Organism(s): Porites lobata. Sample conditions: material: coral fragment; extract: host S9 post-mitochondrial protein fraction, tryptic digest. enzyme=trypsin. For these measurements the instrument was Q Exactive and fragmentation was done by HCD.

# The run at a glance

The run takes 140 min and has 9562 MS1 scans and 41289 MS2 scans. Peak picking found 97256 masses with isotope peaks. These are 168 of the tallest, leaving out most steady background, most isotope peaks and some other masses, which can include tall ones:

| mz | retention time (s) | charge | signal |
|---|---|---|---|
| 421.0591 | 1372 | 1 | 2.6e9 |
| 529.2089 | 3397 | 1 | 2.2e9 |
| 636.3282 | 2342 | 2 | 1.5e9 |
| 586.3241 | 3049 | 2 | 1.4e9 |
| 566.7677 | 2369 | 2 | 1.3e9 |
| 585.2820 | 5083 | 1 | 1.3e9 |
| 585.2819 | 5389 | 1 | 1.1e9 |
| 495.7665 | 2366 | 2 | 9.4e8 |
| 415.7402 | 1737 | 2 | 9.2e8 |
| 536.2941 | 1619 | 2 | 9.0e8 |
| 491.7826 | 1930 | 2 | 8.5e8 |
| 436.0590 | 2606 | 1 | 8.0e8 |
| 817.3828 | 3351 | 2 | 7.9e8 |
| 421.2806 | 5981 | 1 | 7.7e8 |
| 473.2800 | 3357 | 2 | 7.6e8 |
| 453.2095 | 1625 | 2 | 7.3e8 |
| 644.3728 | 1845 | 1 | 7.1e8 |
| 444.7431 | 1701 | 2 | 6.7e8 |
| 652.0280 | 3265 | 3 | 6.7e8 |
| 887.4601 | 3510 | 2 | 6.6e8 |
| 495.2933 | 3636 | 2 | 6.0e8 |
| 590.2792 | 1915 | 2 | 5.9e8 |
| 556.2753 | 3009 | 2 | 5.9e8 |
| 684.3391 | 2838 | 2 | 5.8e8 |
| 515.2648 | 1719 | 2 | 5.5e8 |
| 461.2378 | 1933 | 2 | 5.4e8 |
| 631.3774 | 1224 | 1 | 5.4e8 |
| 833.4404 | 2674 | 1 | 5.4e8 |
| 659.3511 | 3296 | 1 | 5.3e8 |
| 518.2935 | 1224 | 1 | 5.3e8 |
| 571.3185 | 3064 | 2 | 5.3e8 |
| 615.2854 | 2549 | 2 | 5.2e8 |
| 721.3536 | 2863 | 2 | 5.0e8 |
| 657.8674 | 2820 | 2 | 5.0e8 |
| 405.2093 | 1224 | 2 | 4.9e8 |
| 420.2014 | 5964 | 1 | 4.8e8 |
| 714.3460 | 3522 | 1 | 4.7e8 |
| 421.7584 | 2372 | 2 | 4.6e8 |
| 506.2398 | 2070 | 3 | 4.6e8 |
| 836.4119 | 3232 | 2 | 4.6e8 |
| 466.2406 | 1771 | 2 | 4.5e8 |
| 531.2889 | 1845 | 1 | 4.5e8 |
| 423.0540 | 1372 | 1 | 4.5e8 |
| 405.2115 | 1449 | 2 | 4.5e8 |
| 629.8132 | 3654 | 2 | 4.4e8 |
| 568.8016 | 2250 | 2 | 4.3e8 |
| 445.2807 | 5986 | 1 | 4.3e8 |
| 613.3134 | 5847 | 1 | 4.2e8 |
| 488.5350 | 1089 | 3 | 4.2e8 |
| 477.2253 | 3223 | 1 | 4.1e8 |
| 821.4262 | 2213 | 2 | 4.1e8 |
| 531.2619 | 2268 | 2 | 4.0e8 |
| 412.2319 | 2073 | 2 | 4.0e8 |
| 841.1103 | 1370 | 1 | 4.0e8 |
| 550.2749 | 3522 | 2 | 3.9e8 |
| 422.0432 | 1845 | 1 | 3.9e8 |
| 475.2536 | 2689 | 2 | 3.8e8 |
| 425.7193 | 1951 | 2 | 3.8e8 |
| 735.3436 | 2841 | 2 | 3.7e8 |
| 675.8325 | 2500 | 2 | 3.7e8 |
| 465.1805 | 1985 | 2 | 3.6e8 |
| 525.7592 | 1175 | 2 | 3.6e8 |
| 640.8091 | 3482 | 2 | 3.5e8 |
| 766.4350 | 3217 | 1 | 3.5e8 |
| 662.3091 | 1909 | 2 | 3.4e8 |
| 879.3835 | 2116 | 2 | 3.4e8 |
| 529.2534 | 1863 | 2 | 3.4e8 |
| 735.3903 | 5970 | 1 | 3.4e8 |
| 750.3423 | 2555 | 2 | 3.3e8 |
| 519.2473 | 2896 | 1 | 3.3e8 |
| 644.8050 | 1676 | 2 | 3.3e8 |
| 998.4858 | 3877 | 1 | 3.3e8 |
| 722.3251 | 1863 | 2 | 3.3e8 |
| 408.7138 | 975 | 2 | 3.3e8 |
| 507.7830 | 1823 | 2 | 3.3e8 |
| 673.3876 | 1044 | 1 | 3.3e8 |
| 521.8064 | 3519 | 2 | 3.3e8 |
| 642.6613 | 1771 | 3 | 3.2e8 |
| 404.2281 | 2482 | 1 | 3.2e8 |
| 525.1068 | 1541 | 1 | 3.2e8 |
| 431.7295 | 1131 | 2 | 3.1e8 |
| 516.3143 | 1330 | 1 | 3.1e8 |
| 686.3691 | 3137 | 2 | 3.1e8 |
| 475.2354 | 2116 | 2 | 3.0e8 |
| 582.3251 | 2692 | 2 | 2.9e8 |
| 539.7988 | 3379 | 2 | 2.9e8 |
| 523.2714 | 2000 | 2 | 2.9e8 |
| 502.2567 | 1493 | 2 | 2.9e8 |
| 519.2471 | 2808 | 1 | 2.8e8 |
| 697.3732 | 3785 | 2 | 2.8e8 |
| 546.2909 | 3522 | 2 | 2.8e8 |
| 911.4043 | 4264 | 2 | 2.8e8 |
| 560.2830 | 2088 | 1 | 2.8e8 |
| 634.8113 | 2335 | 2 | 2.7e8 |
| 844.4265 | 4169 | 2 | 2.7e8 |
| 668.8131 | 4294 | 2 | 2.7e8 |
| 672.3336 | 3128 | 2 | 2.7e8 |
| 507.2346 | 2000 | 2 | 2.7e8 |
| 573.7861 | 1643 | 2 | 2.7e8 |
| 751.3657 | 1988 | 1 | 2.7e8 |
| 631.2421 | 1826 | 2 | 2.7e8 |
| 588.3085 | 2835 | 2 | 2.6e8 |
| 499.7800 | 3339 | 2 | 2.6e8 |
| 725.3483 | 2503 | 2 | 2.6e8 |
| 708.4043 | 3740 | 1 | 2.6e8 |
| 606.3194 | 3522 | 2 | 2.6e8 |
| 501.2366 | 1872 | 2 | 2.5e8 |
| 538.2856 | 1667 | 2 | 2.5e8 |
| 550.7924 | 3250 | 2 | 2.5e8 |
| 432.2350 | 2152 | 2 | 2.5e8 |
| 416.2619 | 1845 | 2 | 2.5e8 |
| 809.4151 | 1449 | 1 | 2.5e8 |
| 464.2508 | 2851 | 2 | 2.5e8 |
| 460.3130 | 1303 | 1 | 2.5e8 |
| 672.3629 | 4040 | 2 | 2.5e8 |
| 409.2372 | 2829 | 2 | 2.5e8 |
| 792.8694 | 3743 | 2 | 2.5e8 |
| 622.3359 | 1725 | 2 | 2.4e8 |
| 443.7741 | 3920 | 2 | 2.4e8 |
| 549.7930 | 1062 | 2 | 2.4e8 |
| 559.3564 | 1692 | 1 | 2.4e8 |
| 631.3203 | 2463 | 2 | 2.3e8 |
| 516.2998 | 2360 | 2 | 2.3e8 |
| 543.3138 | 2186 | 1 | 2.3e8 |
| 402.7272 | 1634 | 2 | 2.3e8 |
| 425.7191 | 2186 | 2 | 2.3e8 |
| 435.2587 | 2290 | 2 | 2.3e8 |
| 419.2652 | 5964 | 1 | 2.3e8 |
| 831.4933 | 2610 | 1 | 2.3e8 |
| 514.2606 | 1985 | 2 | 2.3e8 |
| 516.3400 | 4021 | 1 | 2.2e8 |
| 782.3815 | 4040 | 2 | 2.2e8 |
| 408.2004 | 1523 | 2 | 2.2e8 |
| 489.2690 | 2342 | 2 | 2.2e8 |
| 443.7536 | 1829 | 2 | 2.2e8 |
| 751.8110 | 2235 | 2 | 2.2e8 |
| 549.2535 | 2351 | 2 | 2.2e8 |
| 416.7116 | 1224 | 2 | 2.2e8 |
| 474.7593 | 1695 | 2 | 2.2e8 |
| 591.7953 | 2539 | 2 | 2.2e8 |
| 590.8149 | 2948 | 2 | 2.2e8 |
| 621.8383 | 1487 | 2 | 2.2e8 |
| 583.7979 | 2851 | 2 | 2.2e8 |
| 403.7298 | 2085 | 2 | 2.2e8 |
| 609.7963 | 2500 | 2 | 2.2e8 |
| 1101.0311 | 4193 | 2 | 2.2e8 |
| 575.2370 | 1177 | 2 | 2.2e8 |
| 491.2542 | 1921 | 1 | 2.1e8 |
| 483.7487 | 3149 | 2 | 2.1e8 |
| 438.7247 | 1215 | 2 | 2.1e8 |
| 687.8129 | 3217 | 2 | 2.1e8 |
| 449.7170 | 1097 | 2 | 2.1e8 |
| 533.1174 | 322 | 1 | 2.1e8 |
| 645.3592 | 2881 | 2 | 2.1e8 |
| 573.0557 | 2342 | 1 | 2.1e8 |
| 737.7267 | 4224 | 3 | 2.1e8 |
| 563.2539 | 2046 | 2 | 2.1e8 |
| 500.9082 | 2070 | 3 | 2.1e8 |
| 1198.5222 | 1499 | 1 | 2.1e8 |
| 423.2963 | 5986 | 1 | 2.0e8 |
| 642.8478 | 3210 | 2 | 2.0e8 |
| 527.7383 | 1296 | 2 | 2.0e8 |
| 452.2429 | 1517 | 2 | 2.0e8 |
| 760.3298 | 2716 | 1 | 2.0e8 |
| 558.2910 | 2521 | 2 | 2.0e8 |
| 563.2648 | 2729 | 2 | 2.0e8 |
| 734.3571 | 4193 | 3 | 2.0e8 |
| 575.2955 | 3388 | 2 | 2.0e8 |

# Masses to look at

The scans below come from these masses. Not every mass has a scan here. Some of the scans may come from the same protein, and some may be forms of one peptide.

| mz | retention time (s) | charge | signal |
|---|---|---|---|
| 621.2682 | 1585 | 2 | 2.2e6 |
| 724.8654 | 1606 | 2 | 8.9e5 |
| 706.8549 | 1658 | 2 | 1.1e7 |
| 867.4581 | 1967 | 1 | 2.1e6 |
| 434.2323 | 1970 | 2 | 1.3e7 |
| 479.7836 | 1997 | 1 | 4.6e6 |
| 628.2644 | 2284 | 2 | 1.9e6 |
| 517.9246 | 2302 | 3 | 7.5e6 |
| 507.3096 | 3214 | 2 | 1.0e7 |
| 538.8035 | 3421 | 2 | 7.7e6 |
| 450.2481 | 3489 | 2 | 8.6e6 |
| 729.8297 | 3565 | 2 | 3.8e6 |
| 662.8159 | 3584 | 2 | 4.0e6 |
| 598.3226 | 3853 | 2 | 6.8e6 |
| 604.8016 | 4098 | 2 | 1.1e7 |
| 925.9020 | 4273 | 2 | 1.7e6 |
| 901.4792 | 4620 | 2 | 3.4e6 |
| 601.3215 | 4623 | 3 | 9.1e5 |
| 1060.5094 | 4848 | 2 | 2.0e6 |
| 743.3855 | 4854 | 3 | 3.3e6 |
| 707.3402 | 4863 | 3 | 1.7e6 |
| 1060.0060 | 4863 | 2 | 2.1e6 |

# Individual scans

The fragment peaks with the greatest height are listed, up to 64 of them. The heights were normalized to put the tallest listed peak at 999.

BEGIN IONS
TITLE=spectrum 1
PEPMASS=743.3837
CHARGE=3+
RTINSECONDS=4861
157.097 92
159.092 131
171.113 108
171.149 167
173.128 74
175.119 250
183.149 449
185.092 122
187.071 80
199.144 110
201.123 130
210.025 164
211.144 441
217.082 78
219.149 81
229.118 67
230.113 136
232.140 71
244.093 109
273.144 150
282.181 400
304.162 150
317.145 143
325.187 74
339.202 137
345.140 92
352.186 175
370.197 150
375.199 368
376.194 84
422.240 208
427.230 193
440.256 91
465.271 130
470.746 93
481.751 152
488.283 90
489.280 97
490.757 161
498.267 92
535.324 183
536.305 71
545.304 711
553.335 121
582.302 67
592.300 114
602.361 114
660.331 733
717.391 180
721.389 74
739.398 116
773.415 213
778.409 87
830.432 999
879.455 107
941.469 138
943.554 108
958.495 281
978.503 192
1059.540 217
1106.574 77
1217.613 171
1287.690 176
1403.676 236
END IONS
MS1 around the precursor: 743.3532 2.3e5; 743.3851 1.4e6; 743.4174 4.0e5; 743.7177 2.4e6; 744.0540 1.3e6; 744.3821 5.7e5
Interpreted peaks: nothing assigned
Assignment: none found
Part of the spectrum fits: VVTDQLLDLLNSR, charge 2, m/z 743.42; its peaks: y1 (175.12), b2 (199.14), y3 (376.19), y4 (489.28), y5 (602.36), y6 (717.39), y8 (943.55), y11 (1287.69)

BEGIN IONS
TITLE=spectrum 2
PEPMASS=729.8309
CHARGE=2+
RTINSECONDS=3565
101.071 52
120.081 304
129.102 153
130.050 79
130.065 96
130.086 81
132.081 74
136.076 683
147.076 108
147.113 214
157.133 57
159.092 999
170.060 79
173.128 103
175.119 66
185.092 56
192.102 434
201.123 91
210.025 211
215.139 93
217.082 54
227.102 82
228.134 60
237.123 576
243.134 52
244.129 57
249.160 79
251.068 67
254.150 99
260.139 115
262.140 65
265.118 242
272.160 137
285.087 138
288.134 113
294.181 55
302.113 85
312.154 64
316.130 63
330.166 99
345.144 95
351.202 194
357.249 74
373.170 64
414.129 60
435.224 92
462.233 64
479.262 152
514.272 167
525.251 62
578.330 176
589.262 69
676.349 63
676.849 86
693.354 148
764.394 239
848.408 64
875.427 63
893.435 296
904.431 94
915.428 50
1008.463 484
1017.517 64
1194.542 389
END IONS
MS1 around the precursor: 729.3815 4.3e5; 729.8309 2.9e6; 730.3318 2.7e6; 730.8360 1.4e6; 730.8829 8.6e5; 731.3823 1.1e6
Interpreted peaks: y1 +K (147.11), y2 +F (294.18), y3 +G (351.20), y4 +Q (479.26), y5 +V (578.33), y6 +D (693.35), y7 +A (764.39), y8 +E (893.44), y9 +D (1008.46), y10 +W (1194.54), b2 +YT (265.12), y1-H2O (129.10), y1-NH3 (130.09), y4-NH3 (462.23), y8-H2O (875.43), y10-NH3^2 (589.26), a2 (237.12), internal VQ (228.13), internal TW-CO (260.14), internal TW (288.13), internal WD (302.11), Imm-Q (101.07), Imm-F (120.08), Imm-Y (136.08), Imm-W (159.09)
Assignment: YTWDEADVQGFK
Match confidence: high, 99%
From: Metalloendopeptidase (PLOB_00032061, A0ABN8NYF4)

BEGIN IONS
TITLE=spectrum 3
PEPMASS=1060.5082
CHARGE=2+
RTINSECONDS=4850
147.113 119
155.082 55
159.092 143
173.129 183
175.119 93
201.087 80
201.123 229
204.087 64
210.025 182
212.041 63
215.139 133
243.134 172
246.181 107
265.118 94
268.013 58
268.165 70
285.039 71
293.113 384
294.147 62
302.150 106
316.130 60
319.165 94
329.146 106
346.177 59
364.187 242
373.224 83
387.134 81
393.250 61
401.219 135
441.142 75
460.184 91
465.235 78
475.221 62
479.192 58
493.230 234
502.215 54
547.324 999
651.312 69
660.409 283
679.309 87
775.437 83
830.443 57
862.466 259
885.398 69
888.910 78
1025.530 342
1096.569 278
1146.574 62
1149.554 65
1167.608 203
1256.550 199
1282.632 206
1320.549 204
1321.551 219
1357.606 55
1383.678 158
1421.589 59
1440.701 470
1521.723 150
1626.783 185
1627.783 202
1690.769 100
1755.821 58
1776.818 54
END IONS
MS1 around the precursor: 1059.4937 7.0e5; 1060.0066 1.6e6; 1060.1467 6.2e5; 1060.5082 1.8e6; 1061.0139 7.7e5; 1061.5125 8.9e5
Interpreted peaks: y1 +K (147.11), y2 +V (246.18), y3 +F (393.25), y5 +PG (547.32), y6 +L (660.41), y7 +D (775.44), y8 +S (862.47), y9 +Y (1025.53), y10 +A (1096.57), y11 +A (1167.61), y12 +D (1282.63), y13 +T (1383.68), y14 +G (1440.70), y15 +W (1626.78), y16 +E (1755.82), b2 +SL (201.12), b3 +Y (364.19), b4 +E (493.23), b5 +W (679.31), b3-H2O (346.18), b4-H2O (475.22), a2 (173.13), a4 (465.24), a5 (651.31), internal PG (155.08), internal YE-CO (265.12), internal LPG (268.17), internal YE (293.11), internal PGF (302.15), internal EW (316.13), internal PGFV (401.22), internal WGTD (460.18), internal YEW (479.19), Imm-W (159.09), y15 M+1 (1627.78)
Assignment: SLYEWGTDAAYSDLPGFVK picked at isotope +1
Match confidence: high, 99%
From: Lipoxygenase (PLOB_00042048, A0ABN8PFT6)

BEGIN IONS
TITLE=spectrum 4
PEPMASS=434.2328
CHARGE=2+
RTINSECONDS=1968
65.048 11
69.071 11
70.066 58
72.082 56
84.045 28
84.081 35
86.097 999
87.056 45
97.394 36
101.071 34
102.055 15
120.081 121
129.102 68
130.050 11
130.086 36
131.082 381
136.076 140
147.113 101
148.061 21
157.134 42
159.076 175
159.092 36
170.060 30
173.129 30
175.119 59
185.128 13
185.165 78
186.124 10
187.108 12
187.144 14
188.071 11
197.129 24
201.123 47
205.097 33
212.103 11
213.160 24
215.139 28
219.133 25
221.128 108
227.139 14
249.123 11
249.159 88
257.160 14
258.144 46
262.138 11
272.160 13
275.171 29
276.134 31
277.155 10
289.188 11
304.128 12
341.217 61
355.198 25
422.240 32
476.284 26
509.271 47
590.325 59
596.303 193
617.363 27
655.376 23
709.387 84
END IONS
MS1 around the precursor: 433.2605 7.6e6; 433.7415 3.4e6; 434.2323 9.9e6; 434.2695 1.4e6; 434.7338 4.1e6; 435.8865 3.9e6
Interpreted peaks: y1 +K (147.11), y2 +Q (275.17), y3 +F (422.24), y4 +S (509.27), y5 +S (596.30), y6 +I (709.39), y6^2 (355.20), b2 +SA (159.08), b3 +I (272.16), y1-H2O (129.10), y1-NH3 (130.09), y2-H2O (257.16), y2-NH3 (258.14), a2 (131.08), internal AI-CO (157.13), internal IS-CO (173.13), internal AI (185.13), internal IS (201.12), internal FQ (276.13), Imm-Q-NH3 (84.05), Imm-K-NH3 (84.08), Imm-L/I (86.10), Imm-Q (101.07), Imm-F (120.08)
Assignment: SAISSFQK
Match confidence: fairly high, 95%
From: Lipoxygenase (PLOB_00042048, A0ABN8PFT6)

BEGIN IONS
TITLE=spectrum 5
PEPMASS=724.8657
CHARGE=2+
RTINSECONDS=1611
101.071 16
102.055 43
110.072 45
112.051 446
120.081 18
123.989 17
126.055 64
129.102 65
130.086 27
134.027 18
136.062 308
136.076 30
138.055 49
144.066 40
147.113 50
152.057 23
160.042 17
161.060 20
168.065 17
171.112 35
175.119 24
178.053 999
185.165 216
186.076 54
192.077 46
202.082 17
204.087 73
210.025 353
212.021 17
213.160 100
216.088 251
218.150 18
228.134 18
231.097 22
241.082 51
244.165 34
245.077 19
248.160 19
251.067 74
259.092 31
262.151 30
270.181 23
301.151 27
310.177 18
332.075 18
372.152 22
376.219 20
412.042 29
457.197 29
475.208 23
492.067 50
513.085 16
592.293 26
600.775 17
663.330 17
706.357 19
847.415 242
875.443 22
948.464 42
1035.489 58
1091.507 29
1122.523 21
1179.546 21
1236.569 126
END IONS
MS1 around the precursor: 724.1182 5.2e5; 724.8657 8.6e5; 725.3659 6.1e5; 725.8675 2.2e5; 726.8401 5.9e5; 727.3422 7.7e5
Interpreted peaks: y1 +K (147.11), y2 +T (248.16), y4 +GA (376.22), y6 +SE (592.29), y7 +A (663.33), y9 +PS (847.42), y10 +T (948.46), y11 +S (1035.49), y12 +S (1122.52), y13 +G (1179.55), y14 +G (1236.57), b2 +VL (213.16), b3 +G (270.18), y1-H2O (129.10), y1-NH3 (130.09), a2 (185.17), internal GGS (202.08), internal LGG (228.13), Imm-E (102.06)
Assignment: VLGGSSTPSASEGATK
Match confidence: high, 99%
From: ATP-grasp domain-containing protein (PLOB_00043097, A0ABN8MZB8)

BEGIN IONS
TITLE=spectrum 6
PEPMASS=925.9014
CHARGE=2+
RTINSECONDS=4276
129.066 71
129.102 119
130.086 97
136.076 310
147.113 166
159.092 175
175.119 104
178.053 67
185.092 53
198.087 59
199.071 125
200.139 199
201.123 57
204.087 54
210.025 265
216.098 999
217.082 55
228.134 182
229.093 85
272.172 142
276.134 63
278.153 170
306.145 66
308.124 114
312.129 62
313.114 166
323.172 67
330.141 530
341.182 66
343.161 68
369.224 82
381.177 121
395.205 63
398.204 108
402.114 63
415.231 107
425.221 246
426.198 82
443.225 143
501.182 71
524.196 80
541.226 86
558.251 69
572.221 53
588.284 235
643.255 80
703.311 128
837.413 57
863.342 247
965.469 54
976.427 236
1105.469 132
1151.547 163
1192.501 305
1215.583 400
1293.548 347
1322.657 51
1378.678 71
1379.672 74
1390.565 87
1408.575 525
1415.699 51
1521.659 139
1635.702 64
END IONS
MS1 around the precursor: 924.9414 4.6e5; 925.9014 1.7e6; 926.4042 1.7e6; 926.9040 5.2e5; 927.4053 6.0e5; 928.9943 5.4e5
Interpreted peaks: y1 +K (147.11), y2 +M (278.15), y3 +F (425.22), y4 +Y (588.28), y5 +D (703.31), y6 +C(+57.02) (863.34), y7 +L (976.43), y8 +E (1105.47), y9 +S (1192.50), y10 +T (1293.55), y11 +D (1408.58), y12 +L (1521.66), y13 +N (1635.70), b2 +TN (216.10), b3 +N (330.14), b4 +L (443.23), b5 +D (558.25), y1-H2O (129.10), y1-NH3 (130.09), y11-H2O (1390.57), b2-H2O (198.09), b2-NH3 (199.07), b3-H2O (312.13), b3-NH3 (313.11), b4-NH3 (426.20), b5-NH3 (541.23), a4 (415.23), internal NL-CO (200.14), internal DT (217.08), internal NL (228.13), internal NN (229.09), internal NLD (343.16), Imm-Y (136.08)
Assignment: TNNLDTSELC(+57.02)DYFMK
Match confidence: high, 99%
From: N-terminal EF-hand calcium binding protein 3 (PLOB_00028563, A0ABN8RWB2)

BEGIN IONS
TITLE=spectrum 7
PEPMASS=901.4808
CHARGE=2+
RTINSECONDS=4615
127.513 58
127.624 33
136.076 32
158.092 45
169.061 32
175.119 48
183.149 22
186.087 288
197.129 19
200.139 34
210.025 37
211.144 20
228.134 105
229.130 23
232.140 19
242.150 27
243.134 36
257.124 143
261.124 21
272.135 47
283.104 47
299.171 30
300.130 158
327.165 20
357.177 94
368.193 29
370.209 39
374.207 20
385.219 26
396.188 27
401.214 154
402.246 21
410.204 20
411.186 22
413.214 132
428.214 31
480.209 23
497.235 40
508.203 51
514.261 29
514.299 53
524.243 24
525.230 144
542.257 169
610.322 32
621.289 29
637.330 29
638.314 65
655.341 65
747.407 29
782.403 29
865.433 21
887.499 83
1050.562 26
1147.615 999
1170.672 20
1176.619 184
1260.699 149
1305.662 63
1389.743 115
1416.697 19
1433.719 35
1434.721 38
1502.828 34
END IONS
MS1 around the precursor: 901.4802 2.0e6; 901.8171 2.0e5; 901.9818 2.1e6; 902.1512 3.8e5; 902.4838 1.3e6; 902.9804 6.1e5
Interpreted peaks: y1 +R (175.12), y3 +PE (401.21), y4 +L (514.30), y7 +PYL (887.50), y8 +Y (1050.56), y9 +P (1147.62), y10 +I (1260.70), y11 +E (1389.74), y12 +L (1502.83), b2 +NA (186.09), b3 +N (300.13), b4 +L (413.21), b5 +E (542.26), b6 +I (655.34), b2-NH3 (169.06), b3-NH3 (283.10), b4-NH3 (396.19), b5-H2O (524.24), b5-NH3 (525.23), b6-H2O (637.33), b6-NH3 (638.31), a2 (158.09), a3 (272.14), a4 (385.22), a5 (514.26), internal IP-CO (183.15), internal NL-CO (200.14), internal IP (211.14), internal NL (228.13), internal LE (243.13), internal PY (261.12), internal ANL (299.17), internal NLE (357.18), internal IPY (374.21), internal ANLE (428.21), internal PYPYLL (747.41), Imm-Y (136.08)
Assignment: NANLEIPYPYLLPER
Match confidence: high, 99%
From: Lipoxygenase (PLOB_00042048, A0ABN8PFT6)

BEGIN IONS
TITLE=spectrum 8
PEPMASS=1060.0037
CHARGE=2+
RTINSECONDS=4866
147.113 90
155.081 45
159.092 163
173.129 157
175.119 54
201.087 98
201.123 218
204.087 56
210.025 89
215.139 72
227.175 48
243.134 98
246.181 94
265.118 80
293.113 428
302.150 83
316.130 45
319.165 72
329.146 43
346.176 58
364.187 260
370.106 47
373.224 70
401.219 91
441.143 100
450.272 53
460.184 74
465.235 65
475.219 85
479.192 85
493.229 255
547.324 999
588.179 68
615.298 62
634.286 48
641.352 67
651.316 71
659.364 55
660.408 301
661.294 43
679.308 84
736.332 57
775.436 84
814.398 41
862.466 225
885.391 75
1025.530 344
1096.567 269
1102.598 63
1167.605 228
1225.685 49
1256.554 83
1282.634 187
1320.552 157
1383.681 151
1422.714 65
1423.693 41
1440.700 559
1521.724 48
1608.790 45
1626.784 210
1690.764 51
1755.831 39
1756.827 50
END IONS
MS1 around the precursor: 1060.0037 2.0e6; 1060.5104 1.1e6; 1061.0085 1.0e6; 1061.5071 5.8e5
Interpreted peaks: y1 +K (147.11), y2 +V (246.18), y4 +GF (450.27), y5 +P (547.32), y6 +L (660.41), y7 +D (775.44), y8 +S (862.47), y9 +Y (1025.53), y10 +A (1096.57), y11 +A (1167.61), y12 +D (1282.63), y13 +T (1383.68), y14 +G (1440.70), y15 +W (1626.78), y16 +E (1755.83), b2 +SL (201.12), b3 +Y (364.19), b4 +E (493.23), b5 +W (679.31), b6 +G (736.33), b3-H2O (346.18), b4-H2O (475.22), b5-H2O (661.29), a2 (173.13), a4 (465.24), a5 (651.32), internal PG (155.08), internal YE-CO (265.12), internal YE (293.11), internal PGF (302.15), internal EW (316.13), internal PGFV (401.22), internal WGTD (460.18), internal YEW (479.19), Imm-W (159.09), y16 M+1 (1756.83)
Assignment: SLYEWGTDAAYSDLPGFVK
Match confidence: high, 99%
From: Lipoxygenase (PLOB_00042048, A0ABN8PFT6)

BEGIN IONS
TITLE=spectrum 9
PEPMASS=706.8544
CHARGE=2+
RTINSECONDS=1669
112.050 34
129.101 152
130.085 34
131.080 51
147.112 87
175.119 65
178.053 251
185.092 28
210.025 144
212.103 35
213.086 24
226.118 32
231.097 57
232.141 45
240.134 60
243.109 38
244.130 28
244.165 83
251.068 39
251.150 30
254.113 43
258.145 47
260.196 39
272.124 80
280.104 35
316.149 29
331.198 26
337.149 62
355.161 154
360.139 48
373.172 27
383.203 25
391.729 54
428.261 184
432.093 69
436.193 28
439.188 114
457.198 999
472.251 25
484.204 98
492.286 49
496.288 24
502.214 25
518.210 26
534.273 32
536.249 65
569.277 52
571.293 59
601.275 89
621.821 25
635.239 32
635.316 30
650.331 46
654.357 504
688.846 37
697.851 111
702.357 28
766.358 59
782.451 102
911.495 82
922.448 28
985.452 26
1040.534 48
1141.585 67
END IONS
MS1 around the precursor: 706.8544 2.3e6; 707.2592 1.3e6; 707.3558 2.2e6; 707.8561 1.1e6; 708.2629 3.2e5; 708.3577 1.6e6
Interpreted peaks: y1 +R (175.12), y2 +G (232.14), y4 +PV (428.26), y6 +PE (654.36), y7 +K (782.45), y7^2 (391.73), y8 +E (911.50), y9 +E (1040.53), y10 +T (1141.59), y10^2 (571.29), y11^2 +T (621.82), y12^2 +G (650.33), b3 +(+42.01)-AGT (272.12), b4 +T (373.17), b5 +E (502.21), b9 (985.45), b3-H2O (254.11), b4-H2O (355.16), b5-H2O (484.20), a3 (244.13), precursor-H2O^2 (697.85), internal TEE (360.14)
Assignment: (+42.01)-AGTTEEKPEPVGR
Match confidence: high, 99%
From: N-terminal EF-hand calcium binding protein 3 (PLOB_00028563, A0ABN8RWB2)

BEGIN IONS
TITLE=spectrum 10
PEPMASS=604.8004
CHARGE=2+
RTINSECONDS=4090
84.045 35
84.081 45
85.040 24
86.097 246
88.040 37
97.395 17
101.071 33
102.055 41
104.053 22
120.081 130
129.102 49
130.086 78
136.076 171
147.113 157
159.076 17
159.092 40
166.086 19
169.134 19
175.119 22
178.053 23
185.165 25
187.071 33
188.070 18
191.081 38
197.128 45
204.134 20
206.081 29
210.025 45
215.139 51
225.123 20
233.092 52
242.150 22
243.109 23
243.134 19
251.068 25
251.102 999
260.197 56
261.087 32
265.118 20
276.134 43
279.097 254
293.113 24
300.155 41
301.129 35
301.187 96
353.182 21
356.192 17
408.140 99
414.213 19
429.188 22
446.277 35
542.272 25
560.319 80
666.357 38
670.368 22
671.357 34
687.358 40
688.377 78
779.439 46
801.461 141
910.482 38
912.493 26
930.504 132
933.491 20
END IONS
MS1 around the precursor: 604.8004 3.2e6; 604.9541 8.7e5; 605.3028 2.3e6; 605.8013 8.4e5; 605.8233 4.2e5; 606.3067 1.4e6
Interpreted peaks: y1 +K (147.11), y2 +I (260.20), y3 +W (446.28), y4 +N (560.32), y5 +Q (688.38), y6 +L (801.46), y7 +E (930.50), b2 +DY (279.10), b3 +E (408.14), y1-H2O (129.10), y1-NH3 (130.09), y5-NH3 (671.36), y7-H2O (912.49), b2-H2O (261.09), a1 (88.04), a2 (251.10), internal EL-CO (215.14), internal EL-H2O (225.12), internal LQ (242.15), internal QN (243.11), internal EL (243.13), internal YE-CO (265.12), internal YE (293.11), internal NW (301.13), internal LQN (356.19), internal NWI (414.21), internal QNW (429.19), internal LQNW (542.27), Imm-E-H2O (84.05), Imm-K-NH3 (84.08), Imm-L/I (86.10), Imm-Q (101.07), Imm-E (102.06), Imm-Y (136.08), Imm-W (159.09)
Assignment: DYELQNWIK
Match confidence: high, 99%
From: Lipoxygenase (PLOB_00042048, A0ABN8PFT6)

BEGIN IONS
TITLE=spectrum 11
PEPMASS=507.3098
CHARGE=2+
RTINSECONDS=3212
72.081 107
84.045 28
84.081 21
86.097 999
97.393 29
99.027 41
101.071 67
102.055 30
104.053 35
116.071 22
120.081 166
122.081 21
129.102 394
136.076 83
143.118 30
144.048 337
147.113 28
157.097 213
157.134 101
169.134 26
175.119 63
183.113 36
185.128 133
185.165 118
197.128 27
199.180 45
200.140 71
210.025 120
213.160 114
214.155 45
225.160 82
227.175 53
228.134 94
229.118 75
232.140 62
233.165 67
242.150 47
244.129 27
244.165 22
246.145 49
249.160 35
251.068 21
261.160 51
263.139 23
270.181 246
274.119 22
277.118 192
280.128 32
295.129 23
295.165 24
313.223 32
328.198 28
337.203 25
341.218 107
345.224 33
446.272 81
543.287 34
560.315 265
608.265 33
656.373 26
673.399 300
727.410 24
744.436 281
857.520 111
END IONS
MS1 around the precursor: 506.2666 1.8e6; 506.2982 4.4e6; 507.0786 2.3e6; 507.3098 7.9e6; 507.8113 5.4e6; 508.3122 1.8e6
Interpreted peaks: y1 +R (175.12), y2 +G (232.14), y3 +L (345.22), y4 +T (446.27), y5 +N (560.32), y6 +I (673.40), y6^2 (337.20), y7 +A (744.44), y8 +L (857.52), b2 +GV (157.10), b3 +L (270.18), b4 +A (341.22), y3-NH3 (328.20), y5-NH3 (543.29), y6-NH3 (656.37), y7-NH3 (727.41), a2 (129.10), a4 (313.22), internal LA-CO (157.13), internal LA (185.13), internal VL-CO (185.17), internal IN-CO (200.14), internal VL (213.16), internal IN (228.13), Imm-V (72.08), Imm-L/I (86.10)
Assignment: GVLAINTLGR
Match confidence: high, 99%
From: Lipoxygenase (PLOB_00042048, A0ABN8PFT6)

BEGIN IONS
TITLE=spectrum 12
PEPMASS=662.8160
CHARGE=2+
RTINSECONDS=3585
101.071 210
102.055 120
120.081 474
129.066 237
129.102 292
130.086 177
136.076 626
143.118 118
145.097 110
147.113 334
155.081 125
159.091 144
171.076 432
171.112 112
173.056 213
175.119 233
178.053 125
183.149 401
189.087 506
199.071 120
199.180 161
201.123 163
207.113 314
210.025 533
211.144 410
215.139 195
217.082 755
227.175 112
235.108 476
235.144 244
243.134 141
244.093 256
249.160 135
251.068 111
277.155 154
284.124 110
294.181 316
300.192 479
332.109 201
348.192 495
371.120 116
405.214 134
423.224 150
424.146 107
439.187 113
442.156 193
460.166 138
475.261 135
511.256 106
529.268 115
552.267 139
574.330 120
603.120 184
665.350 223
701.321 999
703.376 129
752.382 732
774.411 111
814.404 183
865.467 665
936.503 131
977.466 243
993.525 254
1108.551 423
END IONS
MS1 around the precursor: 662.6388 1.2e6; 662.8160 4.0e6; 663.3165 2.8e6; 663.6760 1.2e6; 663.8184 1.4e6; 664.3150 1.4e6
Interpreted peaks: y1 +K (147.11), y2 +F (294.18), y3 +E (423.22), y4 +E (552.27), y5 +L (665.35), y6 +S (752.38), y7 +L (865.47), y8 +A (936.50), y9 +G (993.53), y10 +D (1108.55), b2 +TD (217.08), b3 +D (332.11), b5 +GA (460.17), y1-H2O (129.10), y1-NH3 (130.09), y2-NH3 (277.16), y3-H2O (405.21), b2-H2O (199.07), b4-H2O (371.12), b5-H2O (442.16), a2 (189.09), internal DGA (244.09), Imm-E (102.06), Imm-F (120.08)
Assignment: TDDGALSLEEFK
Match confidence: high, 99%
From: N-terminal EF-hand calcium binding protein 3 (PLOB_00028563, A0ABN8RWB2)

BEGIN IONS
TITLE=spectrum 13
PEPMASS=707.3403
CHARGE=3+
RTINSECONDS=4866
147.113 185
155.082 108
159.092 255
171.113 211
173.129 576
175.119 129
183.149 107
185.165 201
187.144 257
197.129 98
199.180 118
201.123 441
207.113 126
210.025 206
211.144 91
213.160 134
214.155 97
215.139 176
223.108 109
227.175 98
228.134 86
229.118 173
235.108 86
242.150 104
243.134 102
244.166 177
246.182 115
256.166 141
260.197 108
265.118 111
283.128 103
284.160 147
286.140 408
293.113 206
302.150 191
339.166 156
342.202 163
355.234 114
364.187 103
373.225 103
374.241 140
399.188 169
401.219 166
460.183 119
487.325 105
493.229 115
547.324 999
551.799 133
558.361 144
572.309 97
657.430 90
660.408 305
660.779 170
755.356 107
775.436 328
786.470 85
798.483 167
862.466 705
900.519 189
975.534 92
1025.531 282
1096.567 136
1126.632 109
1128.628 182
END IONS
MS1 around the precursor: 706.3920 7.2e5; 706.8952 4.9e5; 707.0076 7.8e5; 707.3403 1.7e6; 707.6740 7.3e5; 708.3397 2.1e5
Interpreted peaks: y1 +K (147.11), y2 +V (246.18), y3^2 +F (197.13), y5 +PG (547.32), y6 +L (660.41), y7 +D (775.44), y8 +S (862.47), y9 +Y (1025.53), y10 +A (1096.57), b2 +SL (201.12), b3 +Y (364.19), b4 +E (493.23), a2 (173.13), internal PGF (302.15), internal PGFV (401.22), internal WGTD (460.18), Imm-W (159.09)
Assignment: SLYEWGTDAAYSDLPGFVK picked at isotope +1
Match confidence: high, 99%
From: Lipoxygenase (PLOB_00042048, A0ABN8PFT6)

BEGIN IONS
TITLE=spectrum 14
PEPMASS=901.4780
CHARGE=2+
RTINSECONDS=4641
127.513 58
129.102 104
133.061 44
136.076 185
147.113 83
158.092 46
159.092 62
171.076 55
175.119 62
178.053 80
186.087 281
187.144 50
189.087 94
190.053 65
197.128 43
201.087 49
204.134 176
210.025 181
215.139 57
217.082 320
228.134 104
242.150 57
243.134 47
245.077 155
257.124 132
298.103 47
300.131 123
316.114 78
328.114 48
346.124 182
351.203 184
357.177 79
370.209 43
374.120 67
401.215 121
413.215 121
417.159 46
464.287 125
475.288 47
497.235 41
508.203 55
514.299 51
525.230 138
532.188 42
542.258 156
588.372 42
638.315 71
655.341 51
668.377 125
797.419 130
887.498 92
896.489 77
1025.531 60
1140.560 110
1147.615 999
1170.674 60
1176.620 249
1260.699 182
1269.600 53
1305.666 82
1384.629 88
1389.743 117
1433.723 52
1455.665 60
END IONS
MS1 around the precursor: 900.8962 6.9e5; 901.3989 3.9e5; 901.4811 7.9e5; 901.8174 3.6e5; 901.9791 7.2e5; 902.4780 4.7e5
Same precursor as scan 7 and at about the same time. The peaks in common include that scan's b6, y1, y3, y4, y7, y9, y10 and y11.
Interpreted peaks: y1 +R (175.12), y3 +PE (401.22), y4 +L (514.30), y7 +PYL (887.50), y9 +PY (1147.62), y10 +I (1260.70), y11 +E (1389.74), b2 +NA (186.09), b3 +N (300.13), b4 +L (413.22), b5 +E (542.26), b6 +I (655.34), b5-NH3 (525.23), b6-NH3 (638.32), a2 (158.09), internal NLE (357.18), Imm-Y (136.08)
Assignment: NANLEIPYPYLLPER
Match confidence: high, 99%
From: Lipoxygenase (PLOB_00042048, A0ABN8PFT6)

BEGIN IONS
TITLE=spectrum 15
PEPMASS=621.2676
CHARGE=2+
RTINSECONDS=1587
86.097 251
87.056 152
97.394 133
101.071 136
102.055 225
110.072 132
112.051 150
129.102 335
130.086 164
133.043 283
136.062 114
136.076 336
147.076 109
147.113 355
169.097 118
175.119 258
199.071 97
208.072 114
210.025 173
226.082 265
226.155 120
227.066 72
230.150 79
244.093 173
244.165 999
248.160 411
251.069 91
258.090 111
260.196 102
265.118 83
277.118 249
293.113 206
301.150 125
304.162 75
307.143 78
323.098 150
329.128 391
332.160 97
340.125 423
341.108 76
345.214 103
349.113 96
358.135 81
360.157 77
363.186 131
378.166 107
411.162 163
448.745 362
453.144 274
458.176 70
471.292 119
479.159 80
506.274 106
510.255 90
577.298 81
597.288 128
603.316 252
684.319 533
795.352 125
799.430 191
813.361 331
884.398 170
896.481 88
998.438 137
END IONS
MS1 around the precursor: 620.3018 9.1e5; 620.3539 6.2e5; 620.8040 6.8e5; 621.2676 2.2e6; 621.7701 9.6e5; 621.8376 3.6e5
Interpreted peaks: y1 +K (147.11), y2 +T (248.16), y3 +D (363.19), y4 +F (510.26), y5 +S (597.29), y6 +S (684.32), y7 +E (813.36), y8 +A (884.40), y9 +N (998.44), b2 +EN (244.09), b3 +N (358.14), y1-H2O (129.10), y1-NH3 (130.09), y2-H2O (230.15), y7-H2O (795.35), b2-H2O (226.08), b2-NH3 (227.07), b3-H2O (340.13), b3-NH3 (341.11), b4-H2O (411.16), a1 (102.06), Imm-N (87.06)
Assignment: ENNAESSFDTK
Match confidence: high, 99%
From: mitogen-activated protein kinase kinase (PLOB_00004630, A0ABN8NBF3)

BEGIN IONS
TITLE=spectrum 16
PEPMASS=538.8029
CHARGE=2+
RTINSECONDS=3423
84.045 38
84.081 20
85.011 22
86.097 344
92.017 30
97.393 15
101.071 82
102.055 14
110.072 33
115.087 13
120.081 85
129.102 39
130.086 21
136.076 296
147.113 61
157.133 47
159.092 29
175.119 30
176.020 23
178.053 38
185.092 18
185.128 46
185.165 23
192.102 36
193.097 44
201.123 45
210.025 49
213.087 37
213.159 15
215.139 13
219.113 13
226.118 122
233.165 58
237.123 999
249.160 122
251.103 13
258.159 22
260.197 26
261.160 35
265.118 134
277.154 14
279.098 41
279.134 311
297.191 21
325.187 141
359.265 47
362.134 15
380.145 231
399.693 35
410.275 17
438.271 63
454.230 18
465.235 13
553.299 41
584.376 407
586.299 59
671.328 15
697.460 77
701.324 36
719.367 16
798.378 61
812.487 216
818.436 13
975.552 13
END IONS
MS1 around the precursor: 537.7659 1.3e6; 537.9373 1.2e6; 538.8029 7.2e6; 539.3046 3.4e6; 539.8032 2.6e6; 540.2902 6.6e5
Interpreted peaks: y1 +K (147.11), y2 +L (260.20), y3 +V (359.27), y5 +PQ (584.38), y6 +I (697.46), y7 +D (812.49), y8 +Y (975.55), b2 +TY (265.12), b3 +D (380.15), y1-H2O (129.10), y1-NH3 (130.09), b3-H2O (362.13), a2 (237.12), internal VL-CO (185.17), internal VL (213.16), internal PQ (226.12), internal YD-CO (251.10), internal YD (279.10), internal PQV (325.19), internal IPQV (438.27), internal DIPQ (454.23), Imm-Q-NH3 (84.05), Imm-K-NH3 (84.08), Imm-L/I (86.10), Imm-Q (101.07), Imm-Y (136.08)
Assignment: TYDIPQVLK
Match confidence: high, 99%
From: Lipoxygenase (PLOB_00042048, A0ABN8PFT6)

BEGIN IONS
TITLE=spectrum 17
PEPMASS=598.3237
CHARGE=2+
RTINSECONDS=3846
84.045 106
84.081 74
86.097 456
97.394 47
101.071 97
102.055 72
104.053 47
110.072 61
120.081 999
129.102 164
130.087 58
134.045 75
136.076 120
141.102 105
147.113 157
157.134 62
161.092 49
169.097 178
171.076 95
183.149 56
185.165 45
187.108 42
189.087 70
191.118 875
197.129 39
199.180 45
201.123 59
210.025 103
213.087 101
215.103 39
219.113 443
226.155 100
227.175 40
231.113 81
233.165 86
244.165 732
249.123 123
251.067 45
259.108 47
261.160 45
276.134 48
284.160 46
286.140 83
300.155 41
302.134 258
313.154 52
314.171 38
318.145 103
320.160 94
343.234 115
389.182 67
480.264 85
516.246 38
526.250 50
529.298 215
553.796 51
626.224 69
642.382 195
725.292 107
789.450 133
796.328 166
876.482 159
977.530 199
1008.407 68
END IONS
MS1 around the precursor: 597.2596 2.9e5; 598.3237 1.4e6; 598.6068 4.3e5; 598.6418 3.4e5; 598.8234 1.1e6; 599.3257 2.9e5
Interpreted peaks: y1 +K (147.11), y2 +P (244.17), y3 +V (343.23), y5 +GE (529.30), y6 +I (642.38), y7 +F (789.45), y8 +S (876.48), y9 +T (977.53), b2 +AF (219.11), b3 +T (320.16), y1-H2O (129.10), y1-NH3 (130.09), y2-H2O (226.16), y9-H2O^2 (480.26), y10-H2O^2 (553.80), b4-H2O (389.18), a2 (191.12), internal TS-CO (161.09), internal TS-H2O (171.08), internal TS (189.09), internal VP (197.13), internal FT-H2O (231.11), internal FI-CO (233.17), internal FT (249.12), internal FI (261.16), internal GEV (286.14), internal IGE (300.16), Imm-E-H2O (84.05), Imm-K-NH3 (84.08), Imm-L/I (86.10), Imm-E (102.06), Imm-F (120.08)
Assignment: AFTSFIGEVPK
Match confidence: high, 99%
From: Lipoxygenase (PLOB_00042048, A0ABN8PFT6)

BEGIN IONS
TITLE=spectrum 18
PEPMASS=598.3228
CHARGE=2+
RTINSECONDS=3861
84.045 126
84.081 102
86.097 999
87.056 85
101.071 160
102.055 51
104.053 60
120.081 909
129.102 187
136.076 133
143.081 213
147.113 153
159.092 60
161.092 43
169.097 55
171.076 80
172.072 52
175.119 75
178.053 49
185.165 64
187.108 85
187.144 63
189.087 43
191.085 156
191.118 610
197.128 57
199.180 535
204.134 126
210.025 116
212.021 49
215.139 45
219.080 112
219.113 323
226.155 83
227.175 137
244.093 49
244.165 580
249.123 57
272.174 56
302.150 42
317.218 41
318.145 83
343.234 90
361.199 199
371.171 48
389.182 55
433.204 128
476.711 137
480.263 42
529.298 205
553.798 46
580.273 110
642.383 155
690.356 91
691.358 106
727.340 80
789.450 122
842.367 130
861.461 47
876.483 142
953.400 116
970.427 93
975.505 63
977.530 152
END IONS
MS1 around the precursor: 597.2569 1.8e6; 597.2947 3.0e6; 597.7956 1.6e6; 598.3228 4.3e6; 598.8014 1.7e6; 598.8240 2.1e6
Same precursor as scan 17 and at about the same time. Shared peaks include that scan's y1, y2, y3, y5, y6, y7, y8 and y9.
Interpreted peaks: y1 +K (147.11), y2 +P (244.17), y3 +V (343.23), y5 +GE (529.30), y6 +I (642.38), y7 +F (789.45), y8 +S (876.48), y9 +T (977.53), b2 +AF (219.11), y1-H2O (129.10), y2-H2O (226.16), y9-H2O^2 (480.26), y10-H2O^2 (553.80), b3-H2O (302.15), b4-H2O (389.18), a2 (191.12), internal TS-CO (161.09), internal TS-H2O (171.08), internal TS (189.09), internal VP (197.13), internal FT (249.12), Imm-E-H2O (84.05), Imm-K-NH3 (84.08), Imm-L/I (86.10), Imm-E (102.06), Imm-F (120.08)
Assignment: AFTSFIGEVPK
Match confidence: high, 99%
From: Lipoxygenase (PLOB_00042048, A0ABN8PFT6)

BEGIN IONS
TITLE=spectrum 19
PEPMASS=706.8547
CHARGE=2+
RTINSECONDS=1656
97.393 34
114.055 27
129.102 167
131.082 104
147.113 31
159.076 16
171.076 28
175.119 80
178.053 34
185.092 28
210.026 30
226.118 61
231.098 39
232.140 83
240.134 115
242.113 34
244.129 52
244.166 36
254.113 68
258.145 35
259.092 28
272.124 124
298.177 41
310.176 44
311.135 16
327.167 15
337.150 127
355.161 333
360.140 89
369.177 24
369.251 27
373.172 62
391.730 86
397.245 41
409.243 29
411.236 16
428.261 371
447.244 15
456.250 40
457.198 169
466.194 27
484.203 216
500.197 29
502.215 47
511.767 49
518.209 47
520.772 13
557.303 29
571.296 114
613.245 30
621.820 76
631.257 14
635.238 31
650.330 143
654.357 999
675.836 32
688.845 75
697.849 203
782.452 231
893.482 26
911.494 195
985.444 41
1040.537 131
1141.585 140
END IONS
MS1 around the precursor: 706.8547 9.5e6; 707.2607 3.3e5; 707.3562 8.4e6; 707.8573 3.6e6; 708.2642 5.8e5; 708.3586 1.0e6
The same precursor as scan 9 and at about the same time. The peaks in common include scan 9's y7, y7^2, y8, y9, y10, y10^2, y11^2 and y12^2.
Interpreted peaks: y1 +R (175.12), y2 +G (232.14), y4 +PV (428.26), y5 +E (557.30), y6 +P (654.36), y7 +K (782.45), y7^2 (391.73), y8 +E (911.49), y8^2 (456.25), y9 +E (1040.54), y9^2 (520.77), y10 +T (1141.59), y10^2 (571.30), y11^2 +T (621.82), y12^2 +G (650.33), b1 +(+42.01)-A (114.06), b2 +G (171.08), b3 +T (272.12), b4 +T (373.17), b5 +E (502.22), b6 +E (631.26), b9 +KPE (985.44), y4-NH3 (411.24), y8-H2O (893.48), y8-H2O^2 (447.24), y9-H2O^2 (511.77), b3-H2O (254.11), b4-H2O (355.16), b5-H2O (484.20), b6-H2O (613.25), a3 (244.13), precursor-H2O^2 (697.85), internal GT-CO (131.08), internal GT (159.08), internal TE (231.10), internal EK-H2O (240.13), internal EK (258.15), internal EE (259.09), internal TEE (360.14)
Assignment: (+42.01)-AGTTEEKPEPVGR
Match confidence: high, 99%
From: N-terminal EF-hand calcium binding protein 3 (PLOB_00028563, A0ABN8RWB2)

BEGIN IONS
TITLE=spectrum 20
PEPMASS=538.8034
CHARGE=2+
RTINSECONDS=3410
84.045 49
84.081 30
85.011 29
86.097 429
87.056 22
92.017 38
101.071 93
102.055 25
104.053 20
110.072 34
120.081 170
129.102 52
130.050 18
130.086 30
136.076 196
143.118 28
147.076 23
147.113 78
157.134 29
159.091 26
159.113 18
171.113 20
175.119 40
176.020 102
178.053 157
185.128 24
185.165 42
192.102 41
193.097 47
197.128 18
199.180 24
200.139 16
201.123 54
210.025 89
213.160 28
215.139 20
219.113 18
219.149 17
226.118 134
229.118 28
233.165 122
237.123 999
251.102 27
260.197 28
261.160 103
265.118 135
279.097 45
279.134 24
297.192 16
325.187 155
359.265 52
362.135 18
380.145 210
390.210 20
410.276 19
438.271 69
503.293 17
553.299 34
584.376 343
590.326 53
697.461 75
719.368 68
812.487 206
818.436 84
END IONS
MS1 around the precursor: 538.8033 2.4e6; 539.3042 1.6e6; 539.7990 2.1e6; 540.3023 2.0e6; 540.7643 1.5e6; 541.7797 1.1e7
The same precursor as scan 16 and at about the same time. The peaks in common include that scan's b2, b3, y1, y2, y3, y5, y6 and y7.
Interpreted peaks: y1 +K (147.11), y2 +L (260.20), y3 +V (359.27), y5 +PQ (584.38), y6 +I (697.46), y7 +D (812.49), b2 +TY (265.12), b3 +D (380.15), y1-H2O (129.10), y1-NH3 (130.09), b3-H2O (362.14), a2 (237.12), internal VL-CO (185.17), internal DI-CO (201.12), internal VL (213.16), internal PQ (226.12), internal DI (229.12), internal YD-CO (251.10), internal YD (279.10), internal PQV (325.19), internal IPQV (438.27), Imm-Q-NH3 (84.05), Imm-K-NH3 (84.08), Imm-L/I (86.10), Imm-Q (101.07), Imm-Y (136.08)
Assignment: TYDIPQVLK
Match confidence: high, 99%
From: Lipoxygenase (PLOB_00042048, A0ABN8PFT6)
Apparently also in the isolation window: LFVESLTGGR, charge 2, m/z 539.80; its peaks: y1 (175.12), b2 (261.16), y4 (390.21), y5 (503.29), y6 (590.33), y7 (719.37), y8 (818.44)

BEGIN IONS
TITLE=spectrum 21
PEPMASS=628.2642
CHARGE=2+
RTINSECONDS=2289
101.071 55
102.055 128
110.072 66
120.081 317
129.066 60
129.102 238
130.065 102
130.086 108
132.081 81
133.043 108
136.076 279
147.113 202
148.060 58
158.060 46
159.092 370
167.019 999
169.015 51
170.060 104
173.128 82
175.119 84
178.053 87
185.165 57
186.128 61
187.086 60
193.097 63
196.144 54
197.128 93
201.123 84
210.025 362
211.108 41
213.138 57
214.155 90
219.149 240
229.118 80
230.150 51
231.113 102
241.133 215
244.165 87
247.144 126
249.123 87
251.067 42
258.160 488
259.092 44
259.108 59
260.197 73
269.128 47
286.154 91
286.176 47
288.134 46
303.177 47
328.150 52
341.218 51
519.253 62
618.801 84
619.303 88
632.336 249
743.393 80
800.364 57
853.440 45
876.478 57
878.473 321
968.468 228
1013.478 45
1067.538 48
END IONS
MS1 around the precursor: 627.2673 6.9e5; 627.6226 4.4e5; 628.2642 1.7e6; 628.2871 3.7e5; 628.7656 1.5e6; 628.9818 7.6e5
Interpreted peaks: y1 +K (147.11), y2 +L (260.20), y1-H2O (129.10), y1-NH3 (130.09), b2-H2O (259.11), a1 (102.06), a2 (249.12), Imm-F (120.08), Imm-C(cam) (133.04)
Assignment: EFEC(+57.02)N(+0.98)AEDLK
Match confidence: very low, 35%
Competing matches: none of these, medium, 65%
From: mitogen-activated protein kinase kinase (PLOB_00004630, A0ABN8NBF3), if the peptide is right

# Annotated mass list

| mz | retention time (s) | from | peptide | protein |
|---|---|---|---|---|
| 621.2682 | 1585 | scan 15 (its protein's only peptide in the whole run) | ENNAESSFDTK | mitogen-activated protein kinase kinase (A0ABN8NBF3) (rests on one peptide) |
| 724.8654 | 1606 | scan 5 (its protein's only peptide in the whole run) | VLGGSSTPSASEGATK | ATP-grasp domain-containing protein (A0ABN8MZB8) (rests on one peptide) |
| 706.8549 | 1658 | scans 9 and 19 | (+42.01)-AGTTEEKPEPVGR | N-terminal EF-hand calcium binding protein 3 (A0ABN8RWB2) |
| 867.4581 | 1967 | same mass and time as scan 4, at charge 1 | SAISSFQK | Lipoxygenase (A0ABN8PFT6) |
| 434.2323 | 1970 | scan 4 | SAISSFQK | Lipoxygenase (A0ABN8PFT6) |
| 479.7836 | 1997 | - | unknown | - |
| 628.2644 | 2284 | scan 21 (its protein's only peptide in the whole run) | EFEC(+57.02)N(+0.98)AEDLK (only a guess) | mitogen-activated protein kinase kinase (A0ABN8NBF3), if the peptide is right (rests on one peptide) |
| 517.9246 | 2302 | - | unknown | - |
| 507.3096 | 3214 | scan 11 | GVLAINTLGR | Lipoxygenase (A0ABN8PFT6) |
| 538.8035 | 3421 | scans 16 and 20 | TYDIPQVLK | Lipoxygenase (A0ABN8PFT6) |
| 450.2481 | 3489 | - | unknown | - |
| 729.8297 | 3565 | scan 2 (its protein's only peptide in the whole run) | YTWDEADVQGFK | Metalloendopeptidase (A0ABN8NYF4) (rests on one peptide) |
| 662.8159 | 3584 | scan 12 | TDDGALSLEEFK | N-terminal EF-hand calcium binding protein 3 (A0ABN8RWB2) |
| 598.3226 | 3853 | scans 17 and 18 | AFTSFIGEVPK | Lipoxygenase (A0ABN8PFT6) |
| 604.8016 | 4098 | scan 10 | DYELQNWIK | Lipoxygenase (A0ABN8PFT6) |
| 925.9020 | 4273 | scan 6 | TNNLDTSELC(+57.02)DYFMK | N-terminal EF-hand calcium binding protein 3 (A0ABN8RWB2) |
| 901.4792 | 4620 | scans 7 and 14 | NANLEIPYPYLLPER | Lipoxygenase (A0ABN8PFT6) |
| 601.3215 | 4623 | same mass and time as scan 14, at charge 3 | NANLEIPYPYLLPER | Lipoxygenase (A0ABN8PFT6) |
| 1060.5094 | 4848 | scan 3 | SLYEWGTDAAYSDLPGFVK picked at isotope +1 | Lipoxygenase (A0ABN8PFT6) |
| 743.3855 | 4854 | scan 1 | unknown | - |
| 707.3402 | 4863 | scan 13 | SLYEWGTDAAYSDLPGFVK picked at isotope +1 | Lipoxygenase (A0ABN8PFT6) |
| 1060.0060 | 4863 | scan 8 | SLYEWGTDAAYSDLPGFVK | Lipoxygenase (A0ABN8PFT6) |

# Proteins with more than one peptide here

- Scans 3, 4, 7, 8, 10, 11, 13, 14, 16, 17, 18 and 20: 7 peptides of Lipoxygenase (PLOB_00042048, A0ABN8PFT6). These scans cover residues 195-213, 266-276, 459-468, 505-513, 560-568, 693-700 and 713-727 of its 734 residues.
- Scans 6, 9, 12 and 19: 3 peptides of N-terminal EF-hand calcium binding protein 3 (PLOB_00028563, A0ABN8RWB2). These scans cover residues 2-14, 27-38 and 63-77 of its 331 residues.